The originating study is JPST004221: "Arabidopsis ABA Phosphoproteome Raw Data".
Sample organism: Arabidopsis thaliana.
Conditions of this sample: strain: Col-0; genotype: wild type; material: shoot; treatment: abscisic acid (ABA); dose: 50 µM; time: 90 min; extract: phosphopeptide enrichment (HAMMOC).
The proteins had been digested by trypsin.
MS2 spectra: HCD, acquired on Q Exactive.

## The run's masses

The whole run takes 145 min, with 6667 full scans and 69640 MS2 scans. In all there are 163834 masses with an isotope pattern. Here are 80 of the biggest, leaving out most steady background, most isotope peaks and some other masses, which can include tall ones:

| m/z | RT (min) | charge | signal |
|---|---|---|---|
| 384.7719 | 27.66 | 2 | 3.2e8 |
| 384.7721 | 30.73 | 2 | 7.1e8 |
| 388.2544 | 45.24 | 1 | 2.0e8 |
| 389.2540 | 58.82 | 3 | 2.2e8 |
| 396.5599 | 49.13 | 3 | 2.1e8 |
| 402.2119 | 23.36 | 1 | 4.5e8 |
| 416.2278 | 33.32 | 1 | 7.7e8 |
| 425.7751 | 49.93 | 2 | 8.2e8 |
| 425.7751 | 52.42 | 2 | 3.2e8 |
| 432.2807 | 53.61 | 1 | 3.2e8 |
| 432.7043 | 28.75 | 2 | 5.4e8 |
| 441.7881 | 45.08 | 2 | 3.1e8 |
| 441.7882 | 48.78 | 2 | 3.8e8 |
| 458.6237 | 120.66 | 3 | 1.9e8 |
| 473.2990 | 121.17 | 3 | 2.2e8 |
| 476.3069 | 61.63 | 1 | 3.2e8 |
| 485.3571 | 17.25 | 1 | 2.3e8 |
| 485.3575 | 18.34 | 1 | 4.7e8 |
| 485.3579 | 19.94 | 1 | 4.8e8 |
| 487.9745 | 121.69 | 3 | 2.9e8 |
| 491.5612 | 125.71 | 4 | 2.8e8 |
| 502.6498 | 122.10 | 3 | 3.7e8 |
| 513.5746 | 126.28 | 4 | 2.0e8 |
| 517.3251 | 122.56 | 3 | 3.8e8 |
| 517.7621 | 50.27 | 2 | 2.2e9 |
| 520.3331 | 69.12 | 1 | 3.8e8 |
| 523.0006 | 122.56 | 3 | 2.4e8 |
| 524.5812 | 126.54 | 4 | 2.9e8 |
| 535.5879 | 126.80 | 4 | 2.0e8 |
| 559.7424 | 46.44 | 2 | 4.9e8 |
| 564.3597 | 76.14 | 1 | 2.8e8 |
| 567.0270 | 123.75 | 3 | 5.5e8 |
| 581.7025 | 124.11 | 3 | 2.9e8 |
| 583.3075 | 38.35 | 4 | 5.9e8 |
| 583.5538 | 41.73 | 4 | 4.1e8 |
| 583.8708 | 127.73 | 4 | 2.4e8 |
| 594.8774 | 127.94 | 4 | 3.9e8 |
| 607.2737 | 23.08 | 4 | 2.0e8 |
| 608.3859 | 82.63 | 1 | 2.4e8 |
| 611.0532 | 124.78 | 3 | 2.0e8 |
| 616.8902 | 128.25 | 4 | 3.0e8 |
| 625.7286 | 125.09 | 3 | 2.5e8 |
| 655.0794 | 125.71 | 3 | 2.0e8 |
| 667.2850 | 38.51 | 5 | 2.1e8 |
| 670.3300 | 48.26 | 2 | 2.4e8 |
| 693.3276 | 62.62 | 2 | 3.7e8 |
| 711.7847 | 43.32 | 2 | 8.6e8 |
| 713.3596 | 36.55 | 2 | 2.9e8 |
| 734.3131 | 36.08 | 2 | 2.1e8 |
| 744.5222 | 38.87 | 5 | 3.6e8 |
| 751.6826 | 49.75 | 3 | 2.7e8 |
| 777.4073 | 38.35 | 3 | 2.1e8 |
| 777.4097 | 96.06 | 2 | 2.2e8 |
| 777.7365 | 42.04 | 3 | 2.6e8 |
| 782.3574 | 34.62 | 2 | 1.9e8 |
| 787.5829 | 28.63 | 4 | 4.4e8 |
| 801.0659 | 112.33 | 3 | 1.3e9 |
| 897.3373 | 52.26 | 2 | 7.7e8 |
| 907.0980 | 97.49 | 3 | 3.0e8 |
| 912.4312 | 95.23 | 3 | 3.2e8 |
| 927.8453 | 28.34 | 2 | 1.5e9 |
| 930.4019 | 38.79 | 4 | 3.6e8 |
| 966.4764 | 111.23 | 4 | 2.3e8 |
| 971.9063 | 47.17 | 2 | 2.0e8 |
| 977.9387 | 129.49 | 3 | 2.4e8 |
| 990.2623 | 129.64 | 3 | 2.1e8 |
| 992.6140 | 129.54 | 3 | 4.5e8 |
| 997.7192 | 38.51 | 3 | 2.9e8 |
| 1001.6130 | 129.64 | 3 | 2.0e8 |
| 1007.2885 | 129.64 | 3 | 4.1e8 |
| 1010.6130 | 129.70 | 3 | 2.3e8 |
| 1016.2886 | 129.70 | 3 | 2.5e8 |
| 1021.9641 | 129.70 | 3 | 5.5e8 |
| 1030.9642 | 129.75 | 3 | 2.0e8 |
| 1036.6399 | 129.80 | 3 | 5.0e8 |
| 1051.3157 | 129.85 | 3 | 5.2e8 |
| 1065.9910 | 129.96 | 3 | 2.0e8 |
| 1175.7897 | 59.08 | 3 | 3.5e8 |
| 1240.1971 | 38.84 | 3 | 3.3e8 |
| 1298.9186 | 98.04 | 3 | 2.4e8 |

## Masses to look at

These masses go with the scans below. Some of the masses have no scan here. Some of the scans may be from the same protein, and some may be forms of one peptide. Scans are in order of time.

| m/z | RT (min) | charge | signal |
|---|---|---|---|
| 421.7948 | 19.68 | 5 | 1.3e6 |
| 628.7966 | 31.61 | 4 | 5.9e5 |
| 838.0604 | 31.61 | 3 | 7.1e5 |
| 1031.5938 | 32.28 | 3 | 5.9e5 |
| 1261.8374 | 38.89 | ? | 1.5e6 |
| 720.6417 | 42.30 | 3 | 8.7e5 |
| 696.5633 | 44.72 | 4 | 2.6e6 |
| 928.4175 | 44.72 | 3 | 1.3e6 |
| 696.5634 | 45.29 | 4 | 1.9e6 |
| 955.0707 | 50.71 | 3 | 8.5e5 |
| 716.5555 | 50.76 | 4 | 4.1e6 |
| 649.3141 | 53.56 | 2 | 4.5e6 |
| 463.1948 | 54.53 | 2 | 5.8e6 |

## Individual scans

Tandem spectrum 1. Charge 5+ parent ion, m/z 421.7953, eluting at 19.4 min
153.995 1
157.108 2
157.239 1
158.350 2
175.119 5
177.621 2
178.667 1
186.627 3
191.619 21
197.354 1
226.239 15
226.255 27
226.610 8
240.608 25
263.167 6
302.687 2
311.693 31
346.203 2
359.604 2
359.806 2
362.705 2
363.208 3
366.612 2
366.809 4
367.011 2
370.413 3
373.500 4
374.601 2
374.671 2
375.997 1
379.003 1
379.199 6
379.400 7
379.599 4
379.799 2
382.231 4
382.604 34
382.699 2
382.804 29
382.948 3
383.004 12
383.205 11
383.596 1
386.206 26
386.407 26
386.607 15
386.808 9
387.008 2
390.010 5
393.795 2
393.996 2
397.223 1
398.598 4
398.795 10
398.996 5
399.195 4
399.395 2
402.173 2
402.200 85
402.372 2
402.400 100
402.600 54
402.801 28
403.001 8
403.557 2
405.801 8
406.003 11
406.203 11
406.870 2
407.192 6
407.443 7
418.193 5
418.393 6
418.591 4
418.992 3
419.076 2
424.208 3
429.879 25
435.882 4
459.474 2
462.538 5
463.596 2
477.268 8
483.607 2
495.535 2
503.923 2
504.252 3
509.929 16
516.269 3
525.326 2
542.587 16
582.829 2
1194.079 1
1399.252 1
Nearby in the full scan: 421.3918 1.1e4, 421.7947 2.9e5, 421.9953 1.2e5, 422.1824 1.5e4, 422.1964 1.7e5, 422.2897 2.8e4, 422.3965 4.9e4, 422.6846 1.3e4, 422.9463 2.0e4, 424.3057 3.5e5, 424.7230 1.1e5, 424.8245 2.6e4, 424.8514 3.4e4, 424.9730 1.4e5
Assigned peaks: no assignments
Best match: none found

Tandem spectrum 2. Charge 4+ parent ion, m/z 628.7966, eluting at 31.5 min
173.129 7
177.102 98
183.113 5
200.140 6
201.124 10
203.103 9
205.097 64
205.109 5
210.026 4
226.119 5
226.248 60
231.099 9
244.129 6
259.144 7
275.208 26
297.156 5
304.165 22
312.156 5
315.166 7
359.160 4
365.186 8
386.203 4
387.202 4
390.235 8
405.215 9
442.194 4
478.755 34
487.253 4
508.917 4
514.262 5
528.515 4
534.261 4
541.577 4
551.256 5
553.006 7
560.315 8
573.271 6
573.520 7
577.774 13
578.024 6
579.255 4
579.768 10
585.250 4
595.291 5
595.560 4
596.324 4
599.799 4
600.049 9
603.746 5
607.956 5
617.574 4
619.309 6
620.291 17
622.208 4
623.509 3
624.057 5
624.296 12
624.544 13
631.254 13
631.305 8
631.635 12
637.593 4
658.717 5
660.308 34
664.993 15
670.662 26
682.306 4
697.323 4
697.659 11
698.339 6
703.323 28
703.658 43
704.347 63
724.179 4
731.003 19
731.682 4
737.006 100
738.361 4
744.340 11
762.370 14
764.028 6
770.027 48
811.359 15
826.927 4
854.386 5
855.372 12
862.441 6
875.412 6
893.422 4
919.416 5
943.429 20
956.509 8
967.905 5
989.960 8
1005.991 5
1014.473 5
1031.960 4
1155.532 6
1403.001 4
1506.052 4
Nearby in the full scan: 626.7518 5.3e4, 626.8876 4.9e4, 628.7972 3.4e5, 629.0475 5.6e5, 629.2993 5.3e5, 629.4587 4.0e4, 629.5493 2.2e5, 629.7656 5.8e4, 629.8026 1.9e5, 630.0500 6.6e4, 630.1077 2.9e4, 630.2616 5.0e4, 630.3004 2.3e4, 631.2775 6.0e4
Assigned peaks:
275.208	y2
390.235	y3
956.509	y8
478.755	y8²⁺
811.359	y14²⁺
875.412	y15²⁺
989.960	y18²⁺
660.308	y18³⁺
703.323	y19³⁺
737.006	y20³⁺
553.006	y20⁴⁺
770.027	y21³⁺
577.774	y21⁴⁺
205.097	b2
304.165	b3
405.215	b4
534.261	b5
487.253	y4-H2O
244.129	y4-H2O²⁺
762.370	y14-H3PO4²⁺
387.202	b4-H2O
177.102	a2
624.296	precursor-H2O⁴⁺
624.544	precursor-NH3⁴⁺
173.129	internal VT-CO
183.113	internal VT-H2O
200.140	internal AK
201.124	internal VT
203.103	internal TE-CO
231.099	internal TE
585.250	internal PEKDD
682.306	internal PPEKDD
578.024	y21⁴⁺ isotope
703.658	y19³⁺ isotope
Best match: GFVTESAAKPEGTNS[+79.9663]PPEKDDKK
Certainty: 70%
Alternative assignments: GFVTESAAKPEGT[+79.9663]NSPPEKDDKK 20%
The peaks do not settle the modification site.
Protein: Inactive exonuclease DIS3L2 (SOV, Q0WPN0)

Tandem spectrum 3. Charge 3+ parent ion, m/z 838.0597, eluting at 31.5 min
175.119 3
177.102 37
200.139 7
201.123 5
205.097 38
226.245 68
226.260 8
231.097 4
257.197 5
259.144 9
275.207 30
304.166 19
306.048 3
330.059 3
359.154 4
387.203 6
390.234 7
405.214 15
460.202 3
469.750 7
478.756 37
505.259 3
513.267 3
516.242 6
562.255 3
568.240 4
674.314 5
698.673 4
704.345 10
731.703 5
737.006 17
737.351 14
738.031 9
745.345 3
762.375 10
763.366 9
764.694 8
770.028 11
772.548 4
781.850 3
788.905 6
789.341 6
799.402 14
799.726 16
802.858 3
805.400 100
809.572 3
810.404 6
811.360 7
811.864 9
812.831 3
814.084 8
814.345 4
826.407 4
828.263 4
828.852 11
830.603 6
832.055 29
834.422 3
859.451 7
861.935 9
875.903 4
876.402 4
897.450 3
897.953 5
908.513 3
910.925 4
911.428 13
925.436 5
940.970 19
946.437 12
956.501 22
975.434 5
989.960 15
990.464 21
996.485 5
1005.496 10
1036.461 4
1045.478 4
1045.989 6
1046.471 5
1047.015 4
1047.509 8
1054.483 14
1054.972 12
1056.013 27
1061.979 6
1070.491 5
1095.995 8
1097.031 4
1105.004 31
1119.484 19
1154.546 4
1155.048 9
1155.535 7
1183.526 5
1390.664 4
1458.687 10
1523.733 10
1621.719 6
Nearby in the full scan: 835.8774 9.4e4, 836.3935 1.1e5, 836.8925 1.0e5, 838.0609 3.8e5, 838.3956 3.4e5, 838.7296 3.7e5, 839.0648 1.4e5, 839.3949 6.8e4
Assigned peaks:
275.207	y2
390.234	y3
505.259	y4
859.451	y7
956.501	y8
478.756	y8²⁺
562.255	y9²⁺
1621.719	y14
811.360	y14²⁺
910.925	y16²⁺
946.437	y17²⁺
989.960	y18²⁺
1054.483	y19²⁺
1105.004	y20²⁺
737.006	y20³⁺
1154.546	y21²⁺
770.028	y21³⁺
205.097	b2
304.166	b3
405.214	b4
763.366	b8
1061.979	b20²⁺
1119.484	b21²⁺
1183.526	b22²⁺
257.197	y2-H2O
469.750	y8-H2O²⁺
513.267	y9-H3PO4²⁺
1523.733	y14-H3PO4
762.375	y14-H3PO4²⁺
861.935	y16-H3PO4²⁺
897.450	y17-H3PO4²⁺
940.970	y18-H3PO4²⁺
1005.496	y19-H3PO4²⁺
1045.478	y19-H2O²⁺
1056.013	y20-H3PO4²⁺
1095.995	y20-H2O²⁺
387.203	b4-H2O
516.242	b5-H2O
674.314	b7-H2O
745.345	b8-H2O
1458.687	b15-H3PO4
1070.491	b21-H3PO4²⁺
177.102	a2
805.400	precursor-H3PO4³⁺
832.055	precursor-H2O³⁺
200.139	internal AK
201.123	internal VT
231.097	internal TE
359.154	internal KDD
811.864	y14²⁺ isotope
897.953	y17-H3PO4²⁺ isotope
990.464	y18²⁺ isotope
1155.048	y21²⁺ isotope
Best match: GFVTESAAKPEGTNS[+79.9663]PPEKDDKK
Certainty: 99%
Protein: Inactive exonuclease DIS3L2 (SOV, Q0WPN0)

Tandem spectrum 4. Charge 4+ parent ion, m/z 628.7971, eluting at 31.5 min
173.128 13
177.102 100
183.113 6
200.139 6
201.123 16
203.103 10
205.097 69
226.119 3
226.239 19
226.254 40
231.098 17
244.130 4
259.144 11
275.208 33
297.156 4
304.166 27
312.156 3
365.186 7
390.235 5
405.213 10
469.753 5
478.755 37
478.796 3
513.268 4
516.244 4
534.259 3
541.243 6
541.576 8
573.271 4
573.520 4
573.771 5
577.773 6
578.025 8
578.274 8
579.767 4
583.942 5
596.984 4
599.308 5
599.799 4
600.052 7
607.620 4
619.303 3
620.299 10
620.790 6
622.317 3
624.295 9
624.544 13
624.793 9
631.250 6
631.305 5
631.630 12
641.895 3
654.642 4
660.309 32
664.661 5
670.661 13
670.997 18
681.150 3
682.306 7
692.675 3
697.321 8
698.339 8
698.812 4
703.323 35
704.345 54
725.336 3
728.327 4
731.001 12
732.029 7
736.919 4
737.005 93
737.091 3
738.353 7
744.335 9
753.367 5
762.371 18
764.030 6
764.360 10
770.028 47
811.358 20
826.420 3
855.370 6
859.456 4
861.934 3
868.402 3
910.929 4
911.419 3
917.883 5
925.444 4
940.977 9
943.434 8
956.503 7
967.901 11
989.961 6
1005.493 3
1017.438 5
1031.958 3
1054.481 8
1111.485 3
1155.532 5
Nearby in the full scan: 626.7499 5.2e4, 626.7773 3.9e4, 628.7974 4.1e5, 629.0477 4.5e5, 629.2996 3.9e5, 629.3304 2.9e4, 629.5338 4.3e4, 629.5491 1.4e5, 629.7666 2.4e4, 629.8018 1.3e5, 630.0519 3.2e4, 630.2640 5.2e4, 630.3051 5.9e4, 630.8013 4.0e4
The same neutral mass as scan 3, in a different charge state and at about the same time. Shared peaks include that scan's y8, y8²⁺, y14²⁺, y16²⁺, y18²⁺, y19²⁺, y20³⁺ and y21³⁺.
Assigned peaks:
275.208	y2
390.235	y3
859.456	y7
956.503	y8
478.755	y8²⁺
811.358	y14²⁺
541.243	y14³⁺
583.942	y15³⁺
910.929	y16²⁺
607.620	y16³⁺
989.961	y18²⁺
660.309	y18³⁺
1054.481	y19²⁺
703.323	y19³⁺
737.005	y20³⁺
770.028	y21³⁺
577.773	y21⁴⁺
205.097	b2
304.166	b3
405.213	b4
534.259	b5
244.130	y4-H2O²⁺
469.753	y8-H2O²⁺
513.268	y9-H3PO4²⁺
762.371	y14-H3PO4²⁺
826.420	y15-H3PO4²⁺
861.934	y16-H3PO4²⁺
940.977	y18-H3PO4²⁺
1005.493	y19-H3PO4²⁺
516.244	b5-H2O
177.102	a2
624.295	precursor-H2O⁴⁺
624.544	precursor-NH3⁴⁺
173.128	internal VT-CO
183.113	internal VT-H2O
200.139	internal AK
201.123	internal VT
203.103	internal TE-CO
231.098	internal TE
682.306	internal PPEKDD
541.576	y14³⁺ isotope
578.025	y21⁴⁺ isotope
578.274	y21⁴⁺ 2nd isotope
624.793	precursor-NH3⁴⁺ isotope
Best match: GFVTESAAKPEGTNS[+79.9663]PPEKDDKK
Certainty: 95%
Protein: Inactive exonuclease DIS3L2 (SOV, Q0WPN0)

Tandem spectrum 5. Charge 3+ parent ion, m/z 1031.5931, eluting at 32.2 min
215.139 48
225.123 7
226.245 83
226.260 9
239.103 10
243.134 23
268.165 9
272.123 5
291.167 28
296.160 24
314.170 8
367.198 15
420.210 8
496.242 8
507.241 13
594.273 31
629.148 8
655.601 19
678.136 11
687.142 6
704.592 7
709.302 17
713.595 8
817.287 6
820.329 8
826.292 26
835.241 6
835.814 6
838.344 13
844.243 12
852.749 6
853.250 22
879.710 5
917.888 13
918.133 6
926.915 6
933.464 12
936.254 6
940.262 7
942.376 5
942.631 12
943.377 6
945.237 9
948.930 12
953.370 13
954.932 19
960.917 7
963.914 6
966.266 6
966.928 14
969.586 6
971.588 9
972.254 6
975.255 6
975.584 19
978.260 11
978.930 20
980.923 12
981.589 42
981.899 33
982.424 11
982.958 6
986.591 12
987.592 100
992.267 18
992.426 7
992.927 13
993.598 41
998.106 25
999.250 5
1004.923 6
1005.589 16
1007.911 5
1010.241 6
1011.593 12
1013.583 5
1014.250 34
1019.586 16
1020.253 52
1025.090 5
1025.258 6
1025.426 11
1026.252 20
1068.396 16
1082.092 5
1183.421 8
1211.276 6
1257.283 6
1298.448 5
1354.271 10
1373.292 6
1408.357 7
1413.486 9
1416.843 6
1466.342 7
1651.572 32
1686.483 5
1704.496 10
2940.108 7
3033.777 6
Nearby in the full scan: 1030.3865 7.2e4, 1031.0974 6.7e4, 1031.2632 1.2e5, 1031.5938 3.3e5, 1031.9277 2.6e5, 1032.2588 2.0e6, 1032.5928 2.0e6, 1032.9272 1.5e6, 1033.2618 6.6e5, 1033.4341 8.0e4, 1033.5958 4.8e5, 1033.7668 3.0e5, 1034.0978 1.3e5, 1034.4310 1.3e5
Assigned peaks: no assignments
Best match: no confident match

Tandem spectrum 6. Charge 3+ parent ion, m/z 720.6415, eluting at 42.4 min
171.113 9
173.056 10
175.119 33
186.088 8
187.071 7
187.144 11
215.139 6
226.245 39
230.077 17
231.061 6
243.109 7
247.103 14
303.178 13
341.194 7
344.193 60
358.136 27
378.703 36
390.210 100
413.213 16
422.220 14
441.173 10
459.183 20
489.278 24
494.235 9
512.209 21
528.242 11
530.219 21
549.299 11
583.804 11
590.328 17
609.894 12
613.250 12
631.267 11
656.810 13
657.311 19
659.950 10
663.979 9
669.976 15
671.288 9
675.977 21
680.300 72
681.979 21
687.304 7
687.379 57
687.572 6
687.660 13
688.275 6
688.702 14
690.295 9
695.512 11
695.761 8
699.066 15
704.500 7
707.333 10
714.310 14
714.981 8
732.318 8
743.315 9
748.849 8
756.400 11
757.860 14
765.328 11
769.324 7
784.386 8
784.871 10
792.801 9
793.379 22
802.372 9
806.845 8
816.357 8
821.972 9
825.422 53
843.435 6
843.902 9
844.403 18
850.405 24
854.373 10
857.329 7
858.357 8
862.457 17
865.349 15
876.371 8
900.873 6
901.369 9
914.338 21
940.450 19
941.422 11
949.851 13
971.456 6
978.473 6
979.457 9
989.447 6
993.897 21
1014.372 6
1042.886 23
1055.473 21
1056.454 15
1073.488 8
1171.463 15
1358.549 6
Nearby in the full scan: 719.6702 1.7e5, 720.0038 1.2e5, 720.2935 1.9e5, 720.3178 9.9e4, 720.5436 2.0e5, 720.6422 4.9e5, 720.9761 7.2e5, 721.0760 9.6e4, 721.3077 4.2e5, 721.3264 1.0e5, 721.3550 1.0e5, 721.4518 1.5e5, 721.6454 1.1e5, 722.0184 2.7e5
Assigned peaks:
175.119	y1
303.178	y2
390.210	y3
489.278	y4
590.328	y5
687.379	y6
344.193	y6²⁺
854.373	y7
1171.463	y10
671.288	y12²⁺
765.328	y14²⁺
173.056	b2
230.077	b3
358.136	b4
459.183	b5
530.219	b6
631.267	b7
732.318	b8
876.371	b10
989.447	b11
756.400	y7-H3PO4
378.703	y7-H3PO4²⁺
843.435	y8-H3PO4
422.220	y8-H3PO4²⁺
1073.488	y10-H3PO4
806.845	y15-H2O²⁺
441.173	b5-H2O
512.209	b6-H2O
714.310	b8-H2O
858.357	b10-H2O
171.113	internal GL
186.088	internal GQ
231.061	internal DD
243.109	internal GGQ
Best match: DGGQTATTSGLDDSS[+79.9663]PTVSQR
Certainty: 99%
Protein: Uncharacterized protein T24C20_80 (T24C20_80, Q9STR8)

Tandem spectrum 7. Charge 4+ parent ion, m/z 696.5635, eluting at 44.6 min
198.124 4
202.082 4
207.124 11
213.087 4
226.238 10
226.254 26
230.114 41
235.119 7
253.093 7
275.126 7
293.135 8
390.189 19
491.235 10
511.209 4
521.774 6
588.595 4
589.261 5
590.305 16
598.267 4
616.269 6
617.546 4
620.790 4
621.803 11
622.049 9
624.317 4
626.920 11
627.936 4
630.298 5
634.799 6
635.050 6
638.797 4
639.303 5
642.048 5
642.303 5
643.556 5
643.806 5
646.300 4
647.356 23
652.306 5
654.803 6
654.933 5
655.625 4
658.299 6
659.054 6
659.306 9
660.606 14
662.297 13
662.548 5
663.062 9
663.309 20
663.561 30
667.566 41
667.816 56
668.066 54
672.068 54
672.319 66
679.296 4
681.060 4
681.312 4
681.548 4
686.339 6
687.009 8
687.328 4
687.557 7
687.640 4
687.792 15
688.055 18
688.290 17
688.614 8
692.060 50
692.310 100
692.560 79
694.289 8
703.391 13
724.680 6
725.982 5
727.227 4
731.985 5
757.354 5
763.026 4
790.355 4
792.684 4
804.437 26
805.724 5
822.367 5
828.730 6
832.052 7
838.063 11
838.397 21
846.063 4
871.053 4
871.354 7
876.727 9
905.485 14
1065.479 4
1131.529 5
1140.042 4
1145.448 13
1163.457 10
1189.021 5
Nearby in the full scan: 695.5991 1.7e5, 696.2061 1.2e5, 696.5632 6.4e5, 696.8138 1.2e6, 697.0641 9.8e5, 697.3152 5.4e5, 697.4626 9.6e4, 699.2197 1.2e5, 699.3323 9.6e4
Assigned peaks:
293.135	y2
390.189	y3
491.235	y4
590.305	y5
703.391	y6
804.437	y7
905.485	y8
521.774	y9²⁺
686.339	y12²⁺
624.317	y16³⁺
724.680	y19³⁺
763.026	y20³⁺
805.724	y21³⁺
202.082	b2
727.227	b6
871.354	b15²⁺
626.920	b16³⁺
660.606	b17³⁺
694.289	b18³⁺
731.985	b19³⁺
876.727	b23³⁺
275.126	y2-H2O
822.367	b15-H3PO4²⁺
1189.021	b21-NH3²⁺
672.068	precursor-H3PO4⁴⁺
692.060	precursor-H2O⁴⁺
692.310	precursor-NH3⁴⁺
672.319	precursor-H3PO4⁴⁺ isotope
692.560	precursor-NH3⁴⁺ isotope
Best match: NSS[+79.9663]KDDADRETLEAEHTTLVTPHH
Certainty: 75%
Alternative assignments: NS[+79.9663]SKDDADRETLEAEHTTLVTPHH 15%
The peaks do not settle the modification site.
Protein: hypothetical protein (At2g14045, A0A654ESQ2)

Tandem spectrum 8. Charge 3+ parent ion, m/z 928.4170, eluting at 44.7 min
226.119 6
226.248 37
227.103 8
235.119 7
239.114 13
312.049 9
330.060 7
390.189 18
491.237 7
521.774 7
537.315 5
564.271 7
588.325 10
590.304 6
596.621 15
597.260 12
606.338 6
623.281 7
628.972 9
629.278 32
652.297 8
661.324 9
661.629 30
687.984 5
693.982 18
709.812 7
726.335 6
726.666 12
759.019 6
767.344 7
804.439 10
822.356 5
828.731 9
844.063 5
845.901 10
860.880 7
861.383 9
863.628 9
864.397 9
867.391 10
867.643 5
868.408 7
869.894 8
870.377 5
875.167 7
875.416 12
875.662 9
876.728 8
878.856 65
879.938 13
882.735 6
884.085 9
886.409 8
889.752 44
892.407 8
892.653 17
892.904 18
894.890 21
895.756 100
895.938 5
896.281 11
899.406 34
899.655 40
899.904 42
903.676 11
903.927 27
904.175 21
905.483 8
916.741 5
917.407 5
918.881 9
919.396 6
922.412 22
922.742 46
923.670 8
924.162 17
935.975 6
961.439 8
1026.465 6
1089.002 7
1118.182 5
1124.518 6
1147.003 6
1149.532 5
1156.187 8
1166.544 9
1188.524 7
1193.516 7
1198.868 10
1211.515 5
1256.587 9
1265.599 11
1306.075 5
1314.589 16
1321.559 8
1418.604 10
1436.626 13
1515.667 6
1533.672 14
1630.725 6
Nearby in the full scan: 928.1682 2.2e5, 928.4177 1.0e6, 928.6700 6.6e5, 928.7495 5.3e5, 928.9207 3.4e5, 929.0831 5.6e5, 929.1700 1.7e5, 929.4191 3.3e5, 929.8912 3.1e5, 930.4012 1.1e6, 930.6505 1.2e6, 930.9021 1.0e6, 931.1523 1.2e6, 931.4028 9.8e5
Assigned peaks:
390.189	y3
491.237	y4
590.304	y5
804.439	y7
905.483	y8
521.774	y9²⁺
935.975	y16²⁺
1147.003	b20²⁺
1314.589	b23²⁺
822.356	b15-H3PO4²⁺
1188.524	b21-H2O²⁺
1265.599	b23-H3PO4²⁺
1306.075	b23-NH3²⁺
895.756	precursor-H3PO4³⁺
922.412	precursor-H2O³⁺
922.742	precursor-NH3³⁺
Best match: NS[+79.9663]SKDDADRETLEAEHTTLVTPHH
Certainty: 55%
Alternative assignments: NSS[+79.9663]KDDADRETLEAEHTTLVTPHH 35%
The peaks do not settle the modification site.
Protein: hypothetical protein (At2g14045, A0A654ESQ2)

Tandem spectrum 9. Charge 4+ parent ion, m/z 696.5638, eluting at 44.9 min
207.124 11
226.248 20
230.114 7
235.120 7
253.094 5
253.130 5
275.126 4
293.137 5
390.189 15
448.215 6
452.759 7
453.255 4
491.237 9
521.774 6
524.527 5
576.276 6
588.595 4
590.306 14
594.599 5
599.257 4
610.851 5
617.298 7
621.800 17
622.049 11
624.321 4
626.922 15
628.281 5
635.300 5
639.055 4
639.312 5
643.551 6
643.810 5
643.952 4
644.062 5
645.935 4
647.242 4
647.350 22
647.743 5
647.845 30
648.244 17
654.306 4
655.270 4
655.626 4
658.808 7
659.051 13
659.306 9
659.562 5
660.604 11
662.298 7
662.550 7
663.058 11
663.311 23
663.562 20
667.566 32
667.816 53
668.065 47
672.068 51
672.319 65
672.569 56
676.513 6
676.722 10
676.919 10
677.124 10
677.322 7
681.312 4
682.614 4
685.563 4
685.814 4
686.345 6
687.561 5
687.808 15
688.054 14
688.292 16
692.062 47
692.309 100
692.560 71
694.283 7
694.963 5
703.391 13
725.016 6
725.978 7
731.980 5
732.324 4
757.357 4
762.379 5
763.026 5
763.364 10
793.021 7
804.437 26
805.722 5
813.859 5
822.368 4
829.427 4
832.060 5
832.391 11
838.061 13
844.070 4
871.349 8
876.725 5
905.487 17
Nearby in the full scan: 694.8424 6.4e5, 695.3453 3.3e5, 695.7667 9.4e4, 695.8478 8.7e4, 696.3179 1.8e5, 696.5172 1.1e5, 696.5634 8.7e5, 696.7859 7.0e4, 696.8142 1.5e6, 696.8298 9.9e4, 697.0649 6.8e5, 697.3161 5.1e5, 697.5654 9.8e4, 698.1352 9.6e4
Assigned peaks:
293.137	y2
390.189	y3
491.237	y4
590.306	y5
703.391	y6
804.437	y7
905.487	y8
521.774	y9²⁺
686.345	y12²⁺
624.321	y16³⁺
763.026	y20³⁺
805.722	y21³⁺
871.349	b15²⁺
626.922	b16³⁺
660.604	b17³⁺
694.283	b18³⁺
731.980	b19³⁺
876.725	b23³⁺
275.126	y2-H2O
822.368	b15-H3PO4²⁺
672.068	precursor-H3PO4⁴⁺
692.062	precursor-H2O⁴⁺
692.309	precursor-NH3⁴⁺
672.319	precursor-H3PO4⁴⁺ isotope
672.569	precursor-H3PO4⁴⁺ 2nd isotope
692.560	precursor-NH3⁴⁺ isotope
763.364	y20³⁺ isotope
Best match: NS[+79.9663]SKDDADRETLEAEHTTLVTPHH
Certainty: 65%
Alternative assignments: NSS[+79.9663]KDDADRETLEAEHTTLVTPHH 25%; NSSKDDADRET[+79.9663]LEAEHTTLVTPHH 5%
The peaks do not settle the modification site.
Protein: hypothetical protein (At2g14045, A0A654ESQ2)

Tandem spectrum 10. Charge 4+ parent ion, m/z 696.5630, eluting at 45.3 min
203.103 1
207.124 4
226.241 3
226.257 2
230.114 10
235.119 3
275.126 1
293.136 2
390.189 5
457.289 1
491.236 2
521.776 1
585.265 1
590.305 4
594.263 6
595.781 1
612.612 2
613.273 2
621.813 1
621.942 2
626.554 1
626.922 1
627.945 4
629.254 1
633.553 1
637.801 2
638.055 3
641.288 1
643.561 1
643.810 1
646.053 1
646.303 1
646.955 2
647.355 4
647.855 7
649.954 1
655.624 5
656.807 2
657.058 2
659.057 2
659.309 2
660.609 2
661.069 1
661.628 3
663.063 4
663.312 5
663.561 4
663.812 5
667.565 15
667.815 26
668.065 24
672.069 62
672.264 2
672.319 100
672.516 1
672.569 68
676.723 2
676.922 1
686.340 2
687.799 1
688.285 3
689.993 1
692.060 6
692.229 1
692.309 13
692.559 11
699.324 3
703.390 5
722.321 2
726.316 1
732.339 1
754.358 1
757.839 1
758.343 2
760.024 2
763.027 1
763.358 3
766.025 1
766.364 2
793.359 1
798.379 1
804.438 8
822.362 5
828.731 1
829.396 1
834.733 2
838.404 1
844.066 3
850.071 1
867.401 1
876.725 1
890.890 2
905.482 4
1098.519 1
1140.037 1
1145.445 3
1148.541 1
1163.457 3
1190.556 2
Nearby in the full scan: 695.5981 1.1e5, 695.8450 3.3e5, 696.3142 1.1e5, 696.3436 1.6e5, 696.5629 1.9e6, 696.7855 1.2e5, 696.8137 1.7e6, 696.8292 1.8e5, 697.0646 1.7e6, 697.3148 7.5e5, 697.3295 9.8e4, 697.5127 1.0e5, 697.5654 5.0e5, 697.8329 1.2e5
Assigned peaks:
293.136	y2
390.189	y3
491.236	y4
590.305	y5
703.390	y6
804.438	y7
905.482	y8
521.776	y9²⁺
621.813	y11²⁺
686.340	y12²⁺
763.027	y20³⁺
834.733	y22³⁺
626.922	b16³⁺
660.609	b17³⁺
876.725	b23³⁺
275.126	y2-H2O
629.254	b6-H3PO4
722.321	b13-H3PO4²⁺
757.839	b14-H3PO4²⁺
822.362	b15-H3PO4²⁺
890.890	b16-H3PO4²⁺
1148.541	b21-H3PO4²⁺
672.069	precursor-H3PO4⁴⁺
692.060	precursor-H2O⁴⁺
692.309	precursor-NH3⁴⁺
672.319	precursor-H3PO4⁴⁺ isotope
672.569	precursor-H3PO4⁴⁺ 2nd isotope
692.559	precursor-NH3⁴⁺ isotope
758.343	b14-H3PO4²⁺ isotope
763.358	y20³⁺ isotope
Best match: NS[+79.9663]SKDDADRETLEAEHTTLVTPHH
Certainty: 55%
Alternative assignments: NSS[+79.9663]KDDADRETLEAEHTTLVTPHH 30%; NSSKDDADRET[+79.9663]LEAEHTTLVTPHH 10%
The peaks do not settle the modification site.
Protein: hypothetical protein (At2g14045, A0A654ESQ2)

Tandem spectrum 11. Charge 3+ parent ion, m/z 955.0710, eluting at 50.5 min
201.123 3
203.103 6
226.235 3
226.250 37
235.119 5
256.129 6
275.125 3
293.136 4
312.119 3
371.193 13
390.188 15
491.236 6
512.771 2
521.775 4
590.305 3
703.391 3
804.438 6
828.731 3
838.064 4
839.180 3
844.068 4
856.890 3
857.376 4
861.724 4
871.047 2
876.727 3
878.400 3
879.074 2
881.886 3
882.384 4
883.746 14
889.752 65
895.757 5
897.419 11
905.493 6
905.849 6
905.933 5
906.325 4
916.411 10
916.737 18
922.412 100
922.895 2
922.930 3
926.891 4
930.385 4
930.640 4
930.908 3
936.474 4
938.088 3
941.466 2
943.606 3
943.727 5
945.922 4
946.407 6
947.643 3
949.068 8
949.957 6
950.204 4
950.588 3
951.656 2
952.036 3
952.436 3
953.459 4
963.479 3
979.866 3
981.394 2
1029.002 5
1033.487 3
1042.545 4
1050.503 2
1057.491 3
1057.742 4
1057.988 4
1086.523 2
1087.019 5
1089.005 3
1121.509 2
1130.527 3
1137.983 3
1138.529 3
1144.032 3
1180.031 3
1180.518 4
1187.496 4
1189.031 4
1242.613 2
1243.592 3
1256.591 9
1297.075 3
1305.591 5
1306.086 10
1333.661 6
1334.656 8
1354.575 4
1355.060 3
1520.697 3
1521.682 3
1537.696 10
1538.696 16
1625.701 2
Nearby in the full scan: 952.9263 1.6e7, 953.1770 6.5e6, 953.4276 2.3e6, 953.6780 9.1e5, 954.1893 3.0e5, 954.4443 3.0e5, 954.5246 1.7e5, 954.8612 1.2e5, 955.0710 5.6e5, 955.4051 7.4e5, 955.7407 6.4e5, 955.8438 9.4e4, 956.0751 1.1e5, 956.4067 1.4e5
Assigned peaks:
293.136	y2
390.188	y3
491.236	y4
590.305	y5
703.391	y6
804.438	y7
905.493	y8
1042.545	y9
521.775	y9²⁺
1242.613	y11
1029.002	y18²⁺
1086.523	y19²⁺
1144.032	y20²⁺
979.866	b16²⁺
1354.575	b23²⁺
275.125	y2-H2O
512.771	y9-H2O²⁺
981.394	b17-H3PO4²⁺
1305.591	b23-H3PO4²⁺
922.412	precursor-H3PO4³⁺
949.068	precursor-H2O³⁺
1087.019	y19²⁺ isotope
1306.086	b23-H3PO4²⁺ isotope
Best match: NS[+79.9663]S[+79.9663]KDDADRETLEAEHTTLVTPHH
Certainty: 99%
Protein: hypothetical protein (At2g14045, A0A654ESQ2)

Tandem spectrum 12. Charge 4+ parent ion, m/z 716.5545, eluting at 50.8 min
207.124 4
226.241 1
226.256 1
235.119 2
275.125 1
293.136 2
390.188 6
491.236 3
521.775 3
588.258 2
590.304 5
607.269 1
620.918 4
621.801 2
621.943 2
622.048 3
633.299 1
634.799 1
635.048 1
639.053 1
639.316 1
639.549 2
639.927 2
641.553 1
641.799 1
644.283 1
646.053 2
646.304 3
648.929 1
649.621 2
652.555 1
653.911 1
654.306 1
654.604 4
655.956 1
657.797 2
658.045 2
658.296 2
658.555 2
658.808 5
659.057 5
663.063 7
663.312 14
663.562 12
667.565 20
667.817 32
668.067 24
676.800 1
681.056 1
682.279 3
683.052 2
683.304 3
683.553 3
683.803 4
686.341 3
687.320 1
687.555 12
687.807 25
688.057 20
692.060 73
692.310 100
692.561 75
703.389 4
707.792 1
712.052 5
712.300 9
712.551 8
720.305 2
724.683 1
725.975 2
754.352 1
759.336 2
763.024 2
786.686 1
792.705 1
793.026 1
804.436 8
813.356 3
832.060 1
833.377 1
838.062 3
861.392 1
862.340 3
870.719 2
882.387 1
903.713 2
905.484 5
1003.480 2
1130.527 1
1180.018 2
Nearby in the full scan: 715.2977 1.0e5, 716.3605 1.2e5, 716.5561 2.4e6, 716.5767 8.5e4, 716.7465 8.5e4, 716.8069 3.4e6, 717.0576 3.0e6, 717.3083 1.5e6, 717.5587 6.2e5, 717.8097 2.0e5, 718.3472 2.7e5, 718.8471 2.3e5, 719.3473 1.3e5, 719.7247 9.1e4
Assigned peaks:
293.136	y2
390.188	y3
491.236	y4
590.304	y5
703.389	y6
804.436	y7
905.484	y8
521.775	y9²⁺
686.341	y12²⁺
861.392	y22³⁺
275.125	y2-H2O
862.340	b15-H3PO4²⁺
692.060	precursor-H3PO4⁴⁺
712.052	precursor-H2O⁴⁺
712.300	precursor-NH3⁴⁺
692.310	precursor-H3PO4⁴⁺ isotope
692.561	precursor-H3PO4⁴⁺ 2nd isotope
712.551	precursor-NH3⁴⁺ isotope
Best match: NS[+79.9663]SKDDADRET[+79.9663]LEAEHTTLVTPHH
Certainty: 40%
Alternative assignments: NS[+79.9663]S[+79.9663]KDDADRETLEAEHTTLVTPHH 25%; NSS[+79.9663]KDDADRET[+79.9663]LEAEHTTLVTPHH 25%
The peaks do not settle the modification site.
Protein: hypothetical protein (At2g14045, A0A654ESQ2)

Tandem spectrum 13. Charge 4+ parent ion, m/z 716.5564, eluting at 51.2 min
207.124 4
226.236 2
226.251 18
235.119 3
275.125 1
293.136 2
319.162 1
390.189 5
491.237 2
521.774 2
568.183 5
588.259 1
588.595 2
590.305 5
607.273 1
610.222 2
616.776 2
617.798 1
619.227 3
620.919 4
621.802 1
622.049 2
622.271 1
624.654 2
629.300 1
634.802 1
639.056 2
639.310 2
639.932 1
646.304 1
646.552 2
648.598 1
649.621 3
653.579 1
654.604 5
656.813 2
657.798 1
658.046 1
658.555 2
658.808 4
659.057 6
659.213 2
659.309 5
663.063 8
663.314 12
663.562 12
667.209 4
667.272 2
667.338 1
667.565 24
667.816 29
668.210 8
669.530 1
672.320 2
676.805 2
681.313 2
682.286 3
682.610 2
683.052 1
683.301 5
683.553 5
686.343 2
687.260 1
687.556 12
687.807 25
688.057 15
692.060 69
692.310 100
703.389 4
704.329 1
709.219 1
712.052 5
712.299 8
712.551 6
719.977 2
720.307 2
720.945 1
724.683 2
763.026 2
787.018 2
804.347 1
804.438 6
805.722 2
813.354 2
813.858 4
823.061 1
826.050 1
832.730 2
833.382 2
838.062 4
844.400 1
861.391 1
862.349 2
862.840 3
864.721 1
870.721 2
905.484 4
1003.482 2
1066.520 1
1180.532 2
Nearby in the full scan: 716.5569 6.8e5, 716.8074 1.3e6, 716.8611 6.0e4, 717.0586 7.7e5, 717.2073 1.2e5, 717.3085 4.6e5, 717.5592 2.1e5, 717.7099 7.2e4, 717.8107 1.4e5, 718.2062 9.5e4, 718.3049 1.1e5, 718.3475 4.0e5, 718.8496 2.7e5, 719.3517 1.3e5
Assigned peaks:
293.136	y2
390.189	y3
491.237	y4
590.305	y5
703.389	y6
804.438	y7
905.484	y8
521.774	y9²⁺
686.343	y12²⁺
724.683	y19³⁺
763.026	y20³⁺
805.722	y21³⁺
861.391	y22³⁺
653.579	b16³⁺
687.260	b17³⁺
720.945	b18³⁺
275.125	y2-H2O
709.219	b6-H3PO4
862.349	b15-H3PO4²⁺
692.060	precursor-H3PO4⁴⁺
712.052	precursor-H2O⁴⁺
712.299	precursor-NH3⁴⁺
692.310	precursor-H3PO4⁴⁺ isotope
712.551	precursor-NH3⁴⁺ isotope
Best match: NS[+79.9663]S[+79.9663]KDDADRETLEAEHTTLVTPHH
Certainty: 50%
Alternative assignments: NS[+79.9663]SKDDADRET[+79.9663]LEAEHTTLVTPHH 30%; NSS[+79.9663]KDDADRET[+79.9663]LEAEHTTLVTPHH 20%
The peaks do not settle the modification site.
Protein: hypothetical protein (At2g14045, A0A654ESQ2)

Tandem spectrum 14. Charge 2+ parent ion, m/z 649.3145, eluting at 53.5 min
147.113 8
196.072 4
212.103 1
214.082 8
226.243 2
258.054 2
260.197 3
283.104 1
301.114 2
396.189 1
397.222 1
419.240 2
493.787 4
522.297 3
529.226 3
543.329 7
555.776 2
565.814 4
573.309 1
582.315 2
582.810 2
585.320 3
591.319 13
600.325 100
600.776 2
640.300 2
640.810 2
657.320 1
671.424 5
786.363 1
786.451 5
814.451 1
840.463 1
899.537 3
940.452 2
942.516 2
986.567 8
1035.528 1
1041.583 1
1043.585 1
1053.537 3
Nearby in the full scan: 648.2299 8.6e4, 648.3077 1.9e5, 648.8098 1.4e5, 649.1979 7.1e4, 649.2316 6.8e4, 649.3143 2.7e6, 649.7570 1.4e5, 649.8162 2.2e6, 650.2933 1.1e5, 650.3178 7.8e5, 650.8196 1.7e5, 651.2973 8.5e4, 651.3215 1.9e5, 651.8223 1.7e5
Assigned peaks:
147.113	y1
260.197	y2
543.329	y4
671.424	y5
786.451	y6
899.537	y7
986.567	y8
493.787	y8²⁺
1043.585	y9
522.297	y9²⁺
565.814	y10²⁺
214.082	b3-H3PO4
301.114	b4-H3PO4
529.226	b6-H3PO4
657.320	b7-H3PO4
940.452	b9-H3PO4
1053.537	b10-H3PO4
600.325	precursor-H3PO4²⁺
397.222	internal PWL
Best match: S[+79.9663]SGSLDKPWLK
Certainty: 98%
Protein: Uncharacterized protein T24C20_80 (T24C20_80, Q9STR8)

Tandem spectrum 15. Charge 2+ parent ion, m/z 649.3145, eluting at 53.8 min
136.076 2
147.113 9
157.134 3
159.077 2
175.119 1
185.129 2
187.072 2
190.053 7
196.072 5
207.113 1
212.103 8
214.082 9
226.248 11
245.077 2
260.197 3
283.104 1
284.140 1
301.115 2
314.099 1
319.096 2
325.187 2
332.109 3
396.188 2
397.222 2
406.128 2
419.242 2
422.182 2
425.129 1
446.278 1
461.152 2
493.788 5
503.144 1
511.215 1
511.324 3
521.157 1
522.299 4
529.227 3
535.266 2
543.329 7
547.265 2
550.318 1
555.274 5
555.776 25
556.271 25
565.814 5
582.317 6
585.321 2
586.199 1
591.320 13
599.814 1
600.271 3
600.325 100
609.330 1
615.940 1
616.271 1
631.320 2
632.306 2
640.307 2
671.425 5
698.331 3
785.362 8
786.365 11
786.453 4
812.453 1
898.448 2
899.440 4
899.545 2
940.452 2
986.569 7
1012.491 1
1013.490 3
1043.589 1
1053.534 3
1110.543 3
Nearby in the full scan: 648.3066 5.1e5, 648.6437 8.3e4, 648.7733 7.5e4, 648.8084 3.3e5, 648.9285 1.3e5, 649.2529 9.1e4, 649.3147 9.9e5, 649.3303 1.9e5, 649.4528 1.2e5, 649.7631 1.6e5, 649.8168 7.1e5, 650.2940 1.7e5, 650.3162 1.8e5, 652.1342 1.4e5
The same precursor as scan 14 and at about the same time. Recurring here: scan 14's y5, y6, y7, y8, y8²⁺, y9, y9²⁺ and y10²⁺.
Assigned peaks:
147.113	y1
260.197	y2
446.278	y3
543.329	y4
671.425	y5
786.453	y6
899.545	y7
986.569	y8
493.788	y8²⁺
1043.589	y9
522.299	y9²⁺
565.814	y10²⁺
214.082	b3-H3PO4
301.115	b4-H3PO4
529.227	b6-H3PO4
940.452	b9-H3PO4
1053.534	b10-H3PO4
600.325	precursor-H3PO4²⁺
640.307	precursor-H2O²⁺
284.140	internal PW
397.222	internal PWL
Best match: S[+79.9663]SGSLDKPWLK
Certainty: 98%
Protein: Uncharacterized protein T24C20_80 (T24C20_80, Q9STR8)

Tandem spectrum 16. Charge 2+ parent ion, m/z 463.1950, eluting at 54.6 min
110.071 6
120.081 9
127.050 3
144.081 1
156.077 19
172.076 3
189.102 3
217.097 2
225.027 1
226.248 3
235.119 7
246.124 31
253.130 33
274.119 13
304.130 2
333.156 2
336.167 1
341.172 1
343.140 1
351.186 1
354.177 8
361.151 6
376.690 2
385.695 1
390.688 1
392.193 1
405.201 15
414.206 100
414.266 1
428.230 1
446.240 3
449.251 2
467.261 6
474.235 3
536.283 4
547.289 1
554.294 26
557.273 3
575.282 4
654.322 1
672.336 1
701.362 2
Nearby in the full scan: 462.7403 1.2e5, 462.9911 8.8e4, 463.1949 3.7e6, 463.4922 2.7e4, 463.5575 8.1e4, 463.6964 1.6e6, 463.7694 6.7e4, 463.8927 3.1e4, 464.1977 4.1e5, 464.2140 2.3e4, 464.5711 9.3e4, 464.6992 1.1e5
Assigned peaks:
156.077	y1
253.130	y2
354.177	y3
467.261	y4
554.294	y5
701.362	y6
351.186	y6²⁺
225.027	b2
235.119	y2-H2O
336.167	y3-H2O
449.251	y4-H2O
536.283	y5-H2O
385.695	y7-H3PO4²⁺
127.050	b2-H3PO4
274.119	b3-H3PO4
361.151	b4-H3PO4
474.235	b5-H3PO4
575.282	b6-H3PO4
672.336	b7-H3PO4
414.206	precursor-H3PO4²⁺
110.071	H immonium
120.081	F immonium
Best match: GS[+79.9663]FSLTPH
Certainty: 99%
Protein: Plant UBX domain-containing protein 7 (PUX7, Q94JZ8)

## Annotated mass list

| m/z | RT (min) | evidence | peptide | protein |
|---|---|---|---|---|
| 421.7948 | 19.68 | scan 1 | unknown | - |
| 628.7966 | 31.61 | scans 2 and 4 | GFVTESAAKPEGTNS[+79.9663]PPEKDDKK | SOV |
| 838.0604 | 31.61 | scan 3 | GFVTESAAKPEGTNS[+79.9663]PPEKDDKK | SOV |
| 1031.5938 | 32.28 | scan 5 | unknown | - |
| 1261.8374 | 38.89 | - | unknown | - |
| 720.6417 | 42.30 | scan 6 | DGGQTATTSGLDDSS[+79.9663]PTVSQR | Uncharacterized protein T24C20_80 (Q9STR8) |
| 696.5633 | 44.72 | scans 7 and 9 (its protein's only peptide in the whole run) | NSS[+79.9663]KDDADRETLEAEHTTLVTPHH (site uncertain) | hypothetical protein (A0A654ESQ2) (rests on one peptide) |
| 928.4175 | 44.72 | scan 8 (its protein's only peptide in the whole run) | NS[+79.9663]SKDDADRETLEAEHTTLVTPHH (site uncertain) | hypothetical protein (A0A654ESQ2) (rests on one peptide) |
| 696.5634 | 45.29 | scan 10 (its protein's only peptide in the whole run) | NS[+79.9663]SKDDADRETLEAEHTTLVTPHH (site uncertain) | hypothetical protein (A0A654ESQ2) (rests on one peptide) |
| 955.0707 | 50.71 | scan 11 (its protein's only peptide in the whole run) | NS[+79.9663]S[+79.9663]KDDADRETLEAEHTTLVTPHH | hypothetical protein (A0A654ESQ2) (rests on one peptide) |
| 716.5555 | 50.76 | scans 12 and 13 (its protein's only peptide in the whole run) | NS[+79.9663]S[+79.9663]KDDADRETLEAEHTTLVTPHH (site uncertain) | hypothetical protein (A0A654ESQ2) (rests on one peptide) |
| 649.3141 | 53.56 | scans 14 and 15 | S[+79.9663]SGSLDKPWLK | Uncharacterized protein T24C20_80 (Q9STR8) |
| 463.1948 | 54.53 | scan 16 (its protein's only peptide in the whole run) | GS[+79.9663]FSLTPH | PUX7 (rests on one peptide) |

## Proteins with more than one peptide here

- Scans 6, 14 and 15: 2 peptides of Uncharacterized protein T24C20_80 (T24C20_80, Q9STR8). These scans cover residues 926-936 and 1510-1530 of its 1998 residues.